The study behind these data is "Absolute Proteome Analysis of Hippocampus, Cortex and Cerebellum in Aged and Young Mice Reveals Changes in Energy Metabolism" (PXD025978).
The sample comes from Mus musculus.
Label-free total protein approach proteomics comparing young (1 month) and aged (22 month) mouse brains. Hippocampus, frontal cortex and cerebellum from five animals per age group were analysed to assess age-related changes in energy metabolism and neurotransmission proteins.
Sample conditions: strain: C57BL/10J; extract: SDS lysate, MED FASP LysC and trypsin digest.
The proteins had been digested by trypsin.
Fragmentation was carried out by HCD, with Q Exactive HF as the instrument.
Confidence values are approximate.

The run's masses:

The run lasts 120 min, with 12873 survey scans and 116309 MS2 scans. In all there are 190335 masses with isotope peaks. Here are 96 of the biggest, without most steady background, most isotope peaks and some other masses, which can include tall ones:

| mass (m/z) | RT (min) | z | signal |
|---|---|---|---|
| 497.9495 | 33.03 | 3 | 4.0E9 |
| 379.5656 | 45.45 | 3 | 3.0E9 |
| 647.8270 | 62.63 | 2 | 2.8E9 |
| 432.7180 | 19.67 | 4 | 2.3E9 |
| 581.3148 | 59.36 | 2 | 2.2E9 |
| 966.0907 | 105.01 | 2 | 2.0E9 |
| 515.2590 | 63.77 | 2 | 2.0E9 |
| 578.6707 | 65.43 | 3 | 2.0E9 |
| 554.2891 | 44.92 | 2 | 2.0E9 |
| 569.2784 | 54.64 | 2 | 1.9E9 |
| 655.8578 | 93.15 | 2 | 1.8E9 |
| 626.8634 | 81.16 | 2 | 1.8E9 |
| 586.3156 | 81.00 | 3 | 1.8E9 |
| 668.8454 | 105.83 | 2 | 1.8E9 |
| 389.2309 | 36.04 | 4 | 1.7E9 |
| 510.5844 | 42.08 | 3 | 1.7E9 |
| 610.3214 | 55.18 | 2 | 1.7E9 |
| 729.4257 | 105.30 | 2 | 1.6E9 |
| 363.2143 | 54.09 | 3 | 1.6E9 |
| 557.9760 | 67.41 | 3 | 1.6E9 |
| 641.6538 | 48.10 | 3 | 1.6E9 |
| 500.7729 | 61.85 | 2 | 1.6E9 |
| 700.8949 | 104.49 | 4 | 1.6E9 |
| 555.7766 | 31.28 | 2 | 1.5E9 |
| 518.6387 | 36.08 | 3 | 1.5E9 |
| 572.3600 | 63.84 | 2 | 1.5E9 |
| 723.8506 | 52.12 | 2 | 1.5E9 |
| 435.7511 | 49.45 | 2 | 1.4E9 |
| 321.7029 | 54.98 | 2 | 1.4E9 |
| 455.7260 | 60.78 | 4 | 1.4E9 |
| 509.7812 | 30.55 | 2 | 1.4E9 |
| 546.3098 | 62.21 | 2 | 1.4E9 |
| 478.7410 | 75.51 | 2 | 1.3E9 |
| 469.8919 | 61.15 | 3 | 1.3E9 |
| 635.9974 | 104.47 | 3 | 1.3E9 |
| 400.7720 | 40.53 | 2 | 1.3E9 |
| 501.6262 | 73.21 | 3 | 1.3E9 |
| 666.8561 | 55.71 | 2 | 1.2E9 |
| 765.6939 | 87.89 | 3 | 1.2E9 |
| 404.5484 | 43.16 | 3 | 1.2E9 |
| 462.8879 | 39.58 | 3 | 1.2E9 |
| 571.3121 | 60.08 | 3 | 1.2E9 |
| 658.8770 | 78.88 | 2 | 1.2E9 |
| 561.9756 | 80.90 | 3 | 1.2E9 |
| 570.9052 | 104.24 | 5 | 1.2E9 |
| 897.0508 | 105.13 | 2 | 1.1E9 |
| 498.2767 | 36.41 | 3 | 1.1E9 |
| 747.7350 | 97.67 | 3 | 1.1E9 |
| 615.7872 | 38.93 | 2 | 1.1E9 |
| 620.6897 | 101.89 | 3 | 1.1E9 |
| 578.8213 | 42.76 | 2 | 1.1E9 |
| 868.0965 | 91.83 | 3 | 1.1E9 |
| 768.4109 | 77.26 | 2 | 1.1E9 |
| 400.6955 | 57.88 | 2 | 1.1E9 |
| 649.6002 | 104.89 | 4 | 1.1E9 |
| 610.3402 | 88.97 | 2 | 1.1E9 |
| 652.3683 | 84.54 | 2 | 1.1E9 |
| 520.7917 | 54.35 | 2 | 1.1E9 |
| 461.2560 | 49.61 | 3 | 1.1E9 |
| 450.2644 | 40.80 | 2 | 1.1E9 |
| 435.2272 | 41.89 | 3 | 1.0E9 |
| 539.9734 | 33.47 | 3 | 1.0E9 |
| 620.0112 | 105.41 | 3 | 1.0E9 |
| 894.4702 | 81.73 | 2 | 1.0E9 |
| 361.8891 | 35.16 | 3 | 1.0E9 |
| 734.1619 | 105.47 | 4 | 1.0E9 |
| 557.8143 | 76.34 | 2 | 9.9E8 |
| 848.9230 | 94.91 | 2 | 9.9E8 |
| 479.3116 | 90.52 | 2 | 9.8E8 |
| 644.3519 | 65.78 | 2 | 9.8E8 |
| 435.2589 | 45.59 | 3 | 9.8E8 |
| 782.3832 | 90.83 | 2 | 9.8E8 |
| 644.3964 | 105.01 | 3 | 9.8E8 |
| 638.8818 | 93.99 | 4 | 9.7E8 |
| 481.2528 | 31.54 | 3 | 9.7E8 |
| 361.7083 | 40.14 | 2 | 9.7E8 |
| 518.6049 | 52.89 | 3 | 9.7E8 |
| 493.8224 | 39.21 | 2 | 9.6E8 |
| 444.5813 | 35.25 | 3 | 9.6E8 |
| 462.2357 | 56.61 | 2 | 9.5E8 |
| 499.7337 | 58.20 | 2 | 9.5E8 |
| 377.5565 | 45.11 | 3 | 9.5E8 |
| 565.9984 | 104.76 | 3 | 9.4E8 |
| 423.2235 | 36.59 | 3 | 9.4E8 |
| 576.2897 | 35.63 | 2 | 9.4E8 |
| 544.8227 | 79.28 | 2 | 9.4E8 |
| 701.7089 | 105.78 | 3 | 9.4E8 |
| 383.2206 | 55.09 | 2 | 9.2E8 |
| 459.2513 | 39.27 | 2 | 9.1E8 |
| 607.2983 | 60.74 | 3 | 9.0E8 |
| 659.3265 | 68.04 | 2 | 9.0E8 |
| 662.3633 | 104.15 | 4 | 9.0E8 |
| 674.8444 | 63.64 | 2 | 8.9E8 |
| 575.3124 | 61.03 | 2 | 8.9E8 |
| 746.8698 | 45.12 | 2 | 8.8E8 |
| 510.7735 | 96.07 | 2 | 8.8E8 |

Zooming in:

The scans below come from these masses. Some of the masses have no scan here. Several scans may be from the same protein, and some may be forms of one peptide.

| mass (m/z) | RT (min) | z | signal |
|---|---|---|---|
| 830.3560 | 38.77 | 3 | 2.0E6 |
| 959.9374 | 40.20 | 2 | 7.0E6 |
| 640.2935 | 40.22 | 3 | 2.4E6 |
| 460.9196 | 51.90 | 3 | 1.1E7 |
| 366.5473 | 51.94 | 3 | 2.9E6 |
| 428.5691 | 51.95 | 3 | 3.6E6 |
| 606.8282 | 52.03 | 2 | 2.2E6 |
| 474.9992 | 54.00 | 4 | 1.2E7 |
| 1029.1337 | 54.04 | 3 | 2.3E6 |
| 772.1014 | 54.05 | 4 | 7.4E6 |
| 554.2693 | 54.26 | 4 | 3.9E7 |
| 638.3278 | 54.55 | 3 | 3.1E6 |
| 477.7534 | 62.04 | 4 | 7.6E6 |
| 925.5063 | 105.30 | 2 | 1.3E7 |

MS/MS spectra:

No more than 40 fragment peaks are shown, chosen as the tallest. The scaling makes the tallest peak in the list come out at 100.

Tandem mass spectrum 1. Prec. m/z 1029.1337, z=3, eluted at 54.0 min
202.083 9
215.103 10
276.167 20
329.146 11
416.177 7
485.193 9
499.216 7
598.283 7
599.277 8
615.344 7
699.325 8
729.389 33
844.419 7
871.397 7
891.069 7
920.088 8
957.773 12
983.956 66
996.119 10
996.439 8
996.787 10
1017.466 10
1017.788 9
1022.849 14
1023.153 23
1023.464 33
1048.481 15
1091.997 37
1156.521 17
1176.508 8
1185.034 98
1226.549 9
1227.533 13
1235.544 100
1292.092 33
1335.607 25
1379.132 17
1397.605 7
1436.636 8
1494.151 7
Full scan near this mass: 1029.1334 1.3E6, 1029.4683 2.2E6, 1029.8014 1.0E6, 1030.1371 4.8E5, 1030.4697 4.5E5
Fragment annotation: y2+ at 276.167; y5+ at 615.344; y6+ at 729.389; y7+ at 844.419; y12+ at 1397.605; y15++ at 871.397; y17++ at 983.956; y18++ at 1048.481; y19++ at 1091.997; y20++ at 1156.521; y21++ at 1185.034; y22++ at 1235.544; y23++ at 1292.092; y24++ at 1335.607; y25++ at 1379.132; y26+++ at 957.773; b2+ at 215.103; b3+ at 329.146; b4+ at 416.177; y21-NH3++ at 1176.508; y22-H2O++ at 1226.549; b5-H2O+ at 485.193; b6-H2O+ at 598.283; b6-NH3+ at 599.277; b7-H2O+ at 699.325; b23-NH3++ at 1227.533; parent-NH3+++ at 1023.464; int NS at 202.083
Interpretation: VDNSSLTGESEPQTRSPDCTHDNPLETR - 99%
Source protein: Sodium/potassium-transporting ATPase subunit alpha-3 (Atp1a3, Q6PIC6)

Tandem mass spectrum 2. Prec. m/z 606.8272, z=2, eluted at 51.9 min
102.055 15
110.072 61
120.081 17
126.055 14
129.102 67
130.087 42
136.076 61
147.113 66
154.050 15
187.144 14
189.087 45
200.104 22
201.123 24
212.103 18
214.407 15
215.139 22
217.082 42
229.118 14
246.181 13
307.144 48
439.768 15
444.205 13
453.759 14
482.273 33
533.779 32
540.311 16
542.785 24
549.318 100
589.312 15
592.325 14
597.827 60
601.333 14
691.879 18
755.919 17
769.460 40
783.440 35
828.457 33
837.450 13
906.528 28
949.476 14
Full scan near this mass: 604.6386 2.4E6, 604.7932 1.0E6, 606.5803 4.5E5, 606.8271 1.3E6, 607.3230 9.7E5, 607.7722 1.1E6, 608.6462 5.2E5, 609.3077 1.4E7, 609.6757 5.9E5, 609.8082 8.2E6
Fragment annotation: y1+ at 147.113; y3+ at 307.144; y4+ at 444.205; y10++ at 549.318; b2+ at 229.118; b7+ at 769.460; b8+ at 906.528; b8++ at 453.759; b9++ at 482.273; b10++ at 533.779; y1-H2O+ at 129.102; y1-NH3+ at 130.087; y10-H2O++ at 540.311; a2+ at 201.123; parent-H2O++ at 597.827; H immonium at 110.072
Interpretation: DLRIISAHGCK - 90%
Source protein: Sodium/potassium-transporting ATPase subunit alpha-3 (Atp1a3, Q6PIC6)

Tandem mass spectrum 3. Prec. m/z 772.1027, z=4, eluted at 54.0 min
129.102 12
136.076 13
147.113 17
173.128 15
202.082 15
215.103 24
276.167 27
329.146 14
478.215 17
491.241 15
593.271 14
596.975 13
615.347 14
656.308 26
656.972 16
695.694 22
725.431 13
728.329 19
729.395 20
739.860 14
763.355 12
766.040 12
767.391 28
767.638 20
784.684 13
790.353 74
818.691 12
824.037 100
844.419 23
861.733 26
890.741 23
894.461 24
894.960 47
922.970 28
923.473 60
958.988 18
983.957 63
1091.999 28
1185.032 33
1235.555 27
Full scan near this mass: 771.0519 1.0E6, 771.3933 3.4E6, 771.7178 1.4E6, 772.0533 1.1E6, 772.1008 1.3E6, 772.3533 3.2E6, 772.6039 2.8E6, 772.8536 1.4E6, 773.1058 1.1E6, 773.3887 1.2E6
Same neutral mass as scan 1, at another charge and at about the same time. Recurring here: that scan's y2+, y5+, y6+, y7+, y17++, y19++, y21++ and y22++.
Fragment annotation: y2+ at 276.167; y5+ at 615.347; y6+ at 729.395; y7+ at 844.419; y8++ at 491.241; y10++ at 593.271; y17++ at 983.957; y17+++ at 656.308; y19++ at 1091.999; y19+++ at 728.329; y21++ at 1185.032; y21+++ at 790.353; y22++ at 1235.555; y22+++ at 824.037; y23+++ at 861.733; y24+++ at 890.741; b2+ at 215.103; b3+ at 329.146; int NS at 202.082
Interpretation: VDNSSLTGESEPQTRSPDCTHDNPLETR - 99%
Source protein: Sodium/potassium-transporting ATPase subunit alpha-3 (Atp1a3, Q6PIC6)

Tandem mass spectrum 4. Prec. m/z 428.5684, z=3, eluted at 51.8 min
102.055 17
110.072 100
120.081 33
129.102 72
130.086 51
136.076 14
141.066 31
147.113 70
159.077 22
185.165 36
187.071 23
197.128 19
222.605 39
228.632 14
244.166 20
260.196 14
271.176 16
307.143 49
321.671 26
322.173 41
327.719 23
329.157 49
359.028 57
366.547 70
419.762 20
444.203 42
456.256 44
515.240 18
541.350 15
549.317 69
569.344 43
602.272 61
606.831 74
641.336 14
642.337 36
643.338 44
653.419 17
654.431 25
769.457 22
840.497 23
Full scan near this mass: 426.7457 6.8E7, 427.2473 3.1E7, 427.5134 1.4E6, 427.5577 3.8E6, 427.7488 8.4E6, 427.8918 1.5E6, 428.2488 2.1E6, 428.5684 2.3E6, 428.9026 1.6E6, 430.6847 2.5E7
Relative to scan 2, the neutral mass is about 71.04 Da heavier. Shared peaks include scan 2's y1+, y3+, y4+ and y10++. Shifted by that mass: scan 2's b7+ to 840.497 (b8+ here).
Fragment annotation: y1+ at 147.113; y3+ at 307.143; y4+ at 444.203; y4++ at 222.605; y5+ at 515.240; y6+ at 602.272; y10++ at 549.317; y10+++ at 366.547; y11++ at 606.831; b2+ at 187.071; b4+ at 456.256; b4++ at 228.632; b5+ at 569.344; b7+ at 769.457; b8+ at 840.497; y1-H2O+ at 129.102; y1-NH3+ at 130.086; a2+ at 159.077; a5+ at 541.350; H immonium at 110.072
Interpretation: ADLRIISAHGCK - 99%
Source protein: Sodium/potassium-transporting ATPase subunit alpha-3 (Atp1a3, Q6PIC6)

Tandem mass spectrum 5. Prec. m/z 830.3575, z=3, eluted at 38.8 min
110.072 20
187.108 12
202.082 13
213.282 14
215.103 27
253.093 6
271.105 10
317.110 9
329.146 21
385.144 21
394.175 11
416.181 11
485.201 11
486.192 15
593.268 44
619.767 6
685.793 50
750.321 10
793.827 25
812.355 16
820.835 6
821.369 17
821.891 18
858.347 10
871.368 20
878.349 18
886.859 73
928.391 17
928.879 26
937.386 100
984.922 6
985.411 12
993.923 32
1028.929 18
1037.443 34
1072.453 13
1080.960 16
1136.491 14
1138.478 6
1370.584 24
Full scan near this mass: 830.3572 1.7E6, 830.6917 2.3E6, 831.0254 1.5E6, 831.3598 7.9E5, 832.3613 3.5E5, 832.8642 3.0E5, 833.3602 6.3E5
Compared with scan 1, the neutral mass is about 596.33 Da lighter. Shared peaks include that scan's b2+, b3+ and b4+. Moved by the same mass, divided by the ion's charge: scan 1's y17++ to 685.793 (y12++ here), y18++ to 750.321 (y13++ here), y19++ to 793.827 (y14++ here), y20++ to 858.347 (y15++ here), y21++ to 886.859 (y16++ here).
Fragment annotation: y3+ at 385.144; y4+ at 486.192; y12+ at 1370.584; y12++ at 685.793; y13++ at 750.321; y14++ at 793.827; y15++ at 858.347; y16++ at 886.859; y17++ at 937.386; y18++ at 993.923; y19++ at 1037.443; y20++ at 1080.960; b2+ at 215.103; b3+ at 329.146; b4+ at 416.181; y16-NH3++ at 878.349; y17-H2O++ at 928.391; y17-NH3++ at 928.879; y18-H2O++ at 984.922; y18-NH3++ at 985.411; y19-NH3++ at 1028.929; y20-NH3++ at 1072.453; b5-H2O+ at 485.201; a2+ at 187.108; int NS at 202.082; int HD at 253.093; int DNS at 317.110; H immonium at 110.072
Interpretation: VDNSSLTGESEPQTRSPDCTHDN - 99%
Source protein: Sodium/potassium-transporting ATPase subunit alpha-3 (Atp1a3, Q6PIC6)

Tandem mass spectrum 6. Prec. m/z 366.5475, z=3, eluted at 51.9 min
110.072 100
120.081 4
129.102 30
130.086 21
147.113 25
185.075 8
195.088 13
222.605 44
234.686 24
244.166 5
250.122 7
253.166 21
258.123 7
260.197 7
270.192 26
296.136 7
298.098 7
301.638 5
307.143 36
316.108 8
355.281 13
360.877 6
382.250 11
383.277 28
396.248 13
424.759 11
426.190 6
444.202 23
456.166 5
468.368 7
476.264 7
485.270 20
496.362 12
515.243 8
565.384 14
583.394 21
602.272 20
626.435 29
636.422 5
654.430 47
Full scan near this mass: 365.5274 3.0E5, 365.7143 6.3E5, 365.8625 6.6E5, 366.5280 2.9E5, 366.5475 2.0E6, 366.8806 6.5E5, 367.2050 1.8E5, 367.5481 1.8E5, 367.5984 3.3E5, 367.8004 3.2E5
Compared with scan 2, the neutral mass is about 115.02 Da lighter. Recurring here: scan 2's y1+, y3+ and y4+. Moved by the same mass, divided by the ion's charge: that scan's b7+ to 654.430 (b6+ here), b8++ to 396.248 (b7++ here), b9++ to 424.759 (b8++ here), b10++ to 476.264 (b9++ here).
Fragment annotation: y1+ at 147.113; y2+ at 250.122; y3+ at 307.143; y4+ at 444.202; y4++ at 222.605; y5+ at 515.243; y5++ at 258.123; y6+ at 602.272; y6++ at 301.638; b2+ at 270.192; b3+ at 383.277; b4+ at 496.362; b5+ at 583.394; b6+ at 654.430; b7++ at 396.248; b8++ at 424.759; b9++ at 476.264; y1-H2O+ at 129.102; y1-NH3+ at 130.086; y4-H2O+ at 426.190; b2-NH3+ at 253.166; b5-H2O+ at 565.384; b6-H2O+ at 636.422; a3+ at 355.281; a4+ at 468.368; a6+ at 626.435; int HG at 195.088; int SAH at 296.136; int HGC at 298.098; H immonium at 110.072
Interpretation: LRIISAHGCK - 99%
Source protein: Sodium/potassium-transporting ATPase subunit alpha-3 (Atp1a3, Q6PIC6)

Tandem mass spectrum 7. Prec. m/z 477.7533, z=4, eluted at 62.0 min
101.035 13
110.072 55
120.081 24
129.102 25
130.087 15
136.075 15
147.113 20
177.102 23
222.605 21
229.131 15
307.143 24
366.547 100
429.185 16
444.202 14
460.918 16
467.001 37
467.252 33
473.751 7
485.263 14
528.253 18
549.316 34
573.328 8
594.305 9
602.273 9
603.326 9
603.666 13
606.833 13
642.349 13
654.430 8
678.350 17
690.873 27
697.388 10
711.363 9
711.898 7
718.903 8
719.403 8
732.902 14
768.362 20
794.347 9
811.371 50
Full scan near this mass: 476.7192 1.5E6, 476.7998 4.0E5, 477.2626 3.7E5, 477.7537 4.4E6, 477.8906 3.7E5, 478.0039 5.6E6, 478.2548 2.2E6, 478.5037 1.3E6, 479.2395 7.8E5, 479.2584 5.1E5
Against scan 4, this peptide measures about 624.30 Da heavier. Shared peaks include scan 4's y1+, y3+, y4+, y4++, y6+, y10++, y10+++ and y11++. Moved by the same mass: that scan's b2+ to 811.371 (b8+ here).
Fragment annotation: y1+ at 147.113; y3+ at 307.143; y4+ at 444.202; y4++ at 222.605; y6+ at 602.273; y10++ at 549.316; y10+++ at 366.547; y11++ at 606.833; y12++ at 642.349; y13++ at 690.873; y13+++ at 460.918; y17+++ at 603.326; b1+ at 101.035; b4+ at 429.185; b5+ at 528.253; b8+ at 811.371; b13++ at 697.388; b14++ at 732.902; y1-H2O+ at 129.102; y1-NH3+ at 130.087; b8-NH3+ at 794.347; H immonium at 110.072; y17+++ isotope at 603.666
Interpretation: (carb)-GGDRVPADLRIISAHGCK - 80%
Source protein: Sodium/potassium-transporting ATPase subunit alpha-3 (Atp1a3, Q6PIC6), if the peptide is right

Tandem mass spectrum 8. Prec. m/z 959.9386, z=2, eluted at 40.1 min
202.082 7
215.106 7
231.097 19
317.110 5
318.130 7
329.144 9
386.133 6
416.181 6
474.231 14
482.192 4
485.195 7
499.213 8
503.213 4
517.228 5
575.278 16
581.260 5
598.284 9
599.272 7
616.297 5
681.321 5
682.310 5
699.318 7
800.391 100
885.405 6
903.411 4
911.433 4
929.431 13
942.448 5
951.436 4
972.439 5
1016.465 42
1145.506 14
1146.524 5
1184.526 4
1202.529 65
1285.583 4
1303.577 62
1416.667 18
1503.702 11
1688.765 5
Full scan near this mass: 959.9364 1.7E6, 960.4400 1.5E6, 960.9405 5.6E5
Relative to scan 5, this peptide measures about 570.19 Da lighter. Shared peaks include scan 5's b2+, b3+ and b4+. Moved by the same mass: scan 5's y12+ to 800.391 (y7+ here).
Fragment annotation: y2+ at 231.097; y3+ at 318.130; y4+ at 474.231; y5+ at 575.278; y7+ at 800.391; y8+ at 929.431; y9+ at 1016.465; y10+ at 1145.506; y11+ at 1202.529; y12+ at 1303.577; y13+ at 1416.667; y14+ at 1503.702; b2+ at 215.106; b3+ at 329.144; b4+ at 416.181; b5+ at 503.213; b6+ at 616.297; b9+ at 903.411; b16+ at 1688.765; y8-H2O+ at 911.433; y11-H2O+ at 1184.526; y12-H2O+ at 1285.583; b5-H2O+ at 485.195; b6-H2O+ at 598.284; b6-NH3+ at 599.272; b9-H2O+ at 885.405; b10-H2O+ at 972.439; parent-NH3++ at 951.436; int NS at 202.082; int DNS at 317.110
Interpretation: VDNSSLTGESEPQTRSPD - 99%
Source protein: Sodium/potassium-transporting ATPase subunit alpha-3 (Atp1a3, Q6PIC6) (or a close relative)

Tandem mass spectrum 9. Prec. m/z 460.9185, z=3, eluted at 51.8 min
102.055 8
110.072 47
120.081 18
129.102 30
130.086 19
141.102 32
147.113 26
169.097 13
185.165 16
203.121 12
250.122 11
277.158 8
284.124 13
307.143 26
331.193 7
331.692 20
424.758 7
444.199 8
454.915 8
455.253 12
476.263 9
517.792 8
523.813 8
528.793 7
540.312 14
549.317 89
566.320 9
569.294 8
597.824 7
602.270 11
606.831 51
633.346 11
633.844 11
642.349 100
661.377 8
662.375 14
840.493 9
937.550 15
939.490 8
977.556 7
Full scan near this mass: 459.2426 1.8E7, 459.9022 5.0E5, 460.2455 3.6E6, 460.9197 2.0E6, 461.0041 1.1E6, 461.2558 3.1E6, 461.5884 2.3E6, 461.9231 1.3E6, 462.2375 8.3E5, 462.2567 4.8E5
Compared with scan 4, this peptide measures about 97.05 Da heavier. The peaks in common include that scan's y1+, y3+, y4+, y6+, y10++ and y11++. Shifted by that mass, divided by the ion's charge: scan 4's b2+ to 284.124 (b3+ here), b4++ to 277.158 (b5++ here), b8+ to 937.550 (b9+ here).
Fragment annotation: y1+ at 147.113; y2+ at 250.122; y3+ at 307.143; y4+ at 444.199; y6+ at 602.270; y10++ at 549.317; y11++ at 606.831; y12++ at 642.349; b2+ at 169.097; b3+ at 284.124; b5++ at 277.158; b9+ at 937.550; b11++ at 566.320; y1-H2O+ at 129.102; y1-NH3+ at 130.086; y10-H2O++ at 540.312; y11-H2O++ at 597.824; y12-H2O++ at 633.346; y12-NH3++ at 633.844; b8-H2O++ at 424.758; a2+ at 141.102; parent-H2O+++ at 454.915; H immonium at 110.072; parent-H2O+++ isotope at 455.253
Interpretation: PADLRIISAHGCK - 99%
Source protein: Sodium/potassium-transporting ATPase subunit alpha-3 (Atp1a3, Q6PIC6)

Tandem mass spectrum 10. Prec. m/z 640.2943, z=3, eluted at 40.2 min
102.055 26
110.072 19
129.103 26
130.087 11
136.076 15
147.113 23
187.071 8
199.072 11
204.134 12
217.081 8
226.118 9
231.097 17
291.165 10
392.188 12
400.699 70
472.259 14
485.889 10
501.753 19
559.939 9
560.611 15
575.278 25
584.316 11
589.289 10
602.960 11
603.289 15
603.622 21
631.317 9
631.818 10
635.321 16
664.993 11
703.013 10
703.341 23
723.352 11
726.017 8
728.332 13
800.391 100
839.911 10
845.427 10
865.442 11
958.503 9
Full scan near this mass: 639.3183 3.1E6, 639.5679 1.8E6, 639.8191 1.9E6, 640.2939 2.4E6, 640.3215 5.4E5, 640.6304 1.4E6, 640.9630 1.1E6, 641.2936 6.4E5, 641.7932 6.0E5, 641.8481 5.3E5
Same neutral mass as scan 8, in a different charge state and at about the same time. Shared peaks include that scan's y2+, y5+ and y7+.
Fragment annotation: y2+ at 231.097; y5+ at 575.278; y6+ at 703.341; y7+ at 800.391; y7++ at 400.699; y7-NH3++ at 392.188; E immonium at 102.055
Interpretation: VDNSSLTGESEPQTRSPD - 60%
Source protein: Sodium/potassium-transporting ATPase subunit alpha-3 (Atp1a3, Q6PIC6) (or a close relative), if the peptide is right

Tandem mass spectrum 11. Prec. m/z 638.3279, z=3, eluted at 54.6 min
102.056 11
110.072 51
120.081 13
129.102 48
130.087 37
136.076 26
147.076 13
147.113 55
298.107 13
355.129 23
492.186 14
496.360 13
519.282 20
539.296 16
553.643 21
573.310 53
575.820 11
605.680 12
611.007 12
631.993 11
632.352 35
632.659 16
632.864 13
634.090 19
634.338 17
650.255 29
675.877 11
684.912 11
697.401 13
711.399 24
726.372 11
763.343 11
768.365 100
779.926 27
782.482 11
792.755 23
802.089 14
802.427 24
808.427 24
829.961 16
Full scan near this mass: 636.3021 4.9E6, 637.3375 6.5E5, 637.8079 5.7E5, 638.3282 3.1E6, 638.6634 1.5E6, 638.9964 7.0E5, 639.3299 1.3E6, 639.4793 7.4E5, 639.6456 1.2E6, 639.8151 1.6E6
Fragment annotation: y1+ at 147.113; y2+ at 298.107; y3+ at 355.129; y4+ at 492.186; y6+ at 650.255; y7+ at 763.343; y10++ at 573.310; b8+ at 768.365; b10++ at 519.282; b11++ at 575.820; b13++ at 675.877; b14++ at 711.399; b15++ at 779.926; b16++ at 808.427; y1-H2O+ at 129.102; y1-NH3+ at 130.087; parent-NH3+++ at 632.659; int LRII at 496.360; H immonium at 110.072
Interpretation: GGDRVPADLRIISAHGC(triox)K - 90%
Source protein: Sodium/potassium-transporting ATPase subunit alpha-3 (Atp1a3, Q6PIC6)

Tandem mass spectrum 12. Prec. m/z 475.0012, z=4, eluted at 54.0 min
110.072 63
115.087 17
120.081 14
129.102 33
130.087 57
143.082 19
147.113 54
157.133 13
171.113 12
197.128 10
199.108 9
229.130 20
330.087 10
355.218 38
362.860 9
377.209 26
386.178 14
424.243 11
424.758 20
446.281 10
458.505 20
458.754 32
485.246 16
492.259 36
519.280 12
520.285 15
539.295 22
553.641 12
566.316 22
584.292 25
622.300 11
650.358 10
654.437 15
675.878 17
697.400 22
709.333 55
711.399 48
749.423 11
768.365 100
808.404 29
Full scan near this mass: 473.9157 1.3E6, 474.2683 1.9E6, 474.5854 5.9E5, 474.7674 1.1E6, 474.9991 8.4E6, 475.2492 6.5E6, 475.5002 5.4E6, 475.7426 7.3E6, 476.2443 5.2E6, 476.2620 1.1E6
Compared with scan 11, this peptide measures about 15.99 Da lighter. Shared peaks include that scan's b8+, b10++, b13++, b14++ and y1+.
Fragment annotation: y1+ at 147.113; y10+++ at 377.209; b4+ at 386.178; b5+ at 485.246; b8+ at 768.365; b10++ at 519.280; b13++ at 675.878; b14++ at 711.399; b15+++ at 520.285; b16+++ at 539.295; b17+++ at 584.292; y1-H2O+ at 129.102; y1-NH3+ at 130.087; int VP at 197.128; int HGC(diox) at 330.087; H immonium at 110.072
Interpretation: GGDRVPADLRIISAHGC(diox)K - 85%
Source protein: Sodium/potassium-transporting ATPase subunit alpha-3 (Atp1a3, Q6PIC6)

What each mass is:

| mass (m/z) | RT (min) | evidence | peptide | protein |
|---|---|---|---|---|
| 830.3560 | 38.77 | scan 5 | VDNSSLTGESEPQTRSPDCTHDN | Atp1a3 |
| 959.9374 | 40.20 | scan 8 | VDNSSLTGESEPQTRSPD | Atp1a3 (or a close relative) |
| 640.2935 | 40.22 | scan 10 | VDNSSLTGESEPQTRSPD (uncertain) | Atp1a3 (or a close relative), if the peptide is right |
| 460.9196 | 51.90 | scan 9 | PADLRIISAHGCK | Atp1a3 |
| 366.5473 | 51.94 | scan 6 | LRIISAHGCK | Atp1a3 |
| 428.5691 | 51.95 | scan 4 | ADLRIISAHGCK | Atp1a3 |
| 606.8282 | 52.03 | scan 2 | DLRIISAHGCK | Atp1a3 |
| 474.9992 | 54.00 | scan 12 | GGDRVPADLRIISAHGC(diox)K | Atp1a3 |
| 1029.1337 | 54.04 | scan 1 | VDNSSLTGESEPQTRSPDCTHDNPLETR | Atp1a3 |
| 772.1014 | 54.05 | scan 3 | VDNSSLTGESEPQTRSPDCTHDNPLETR | Atp1a3 |
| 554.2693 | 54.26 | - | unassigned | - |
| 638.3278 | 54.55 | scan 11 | GGDRVPADLRIISAHGC(triox)K | Atp1a3 |
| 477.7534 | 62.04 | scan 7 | (carb)-GGDRVPADLRIISAHGCK (uncertain) | Atp1a3, if the peptide is right |
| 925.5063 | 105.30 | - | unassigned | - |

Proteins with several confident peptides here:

- Scans 1, 2, 3, 4, 5, 6, 8, 9, 11 and 12: 8 peptides of Sodium/potassium-transporting ATPase subunit alpha-3 (Atp1a3, Q6PIC6). These scans cover residues 185-230 of its 1013 residues. 1 of the peptides could also come from a close relative. Scans 7 and 10 may belong here too.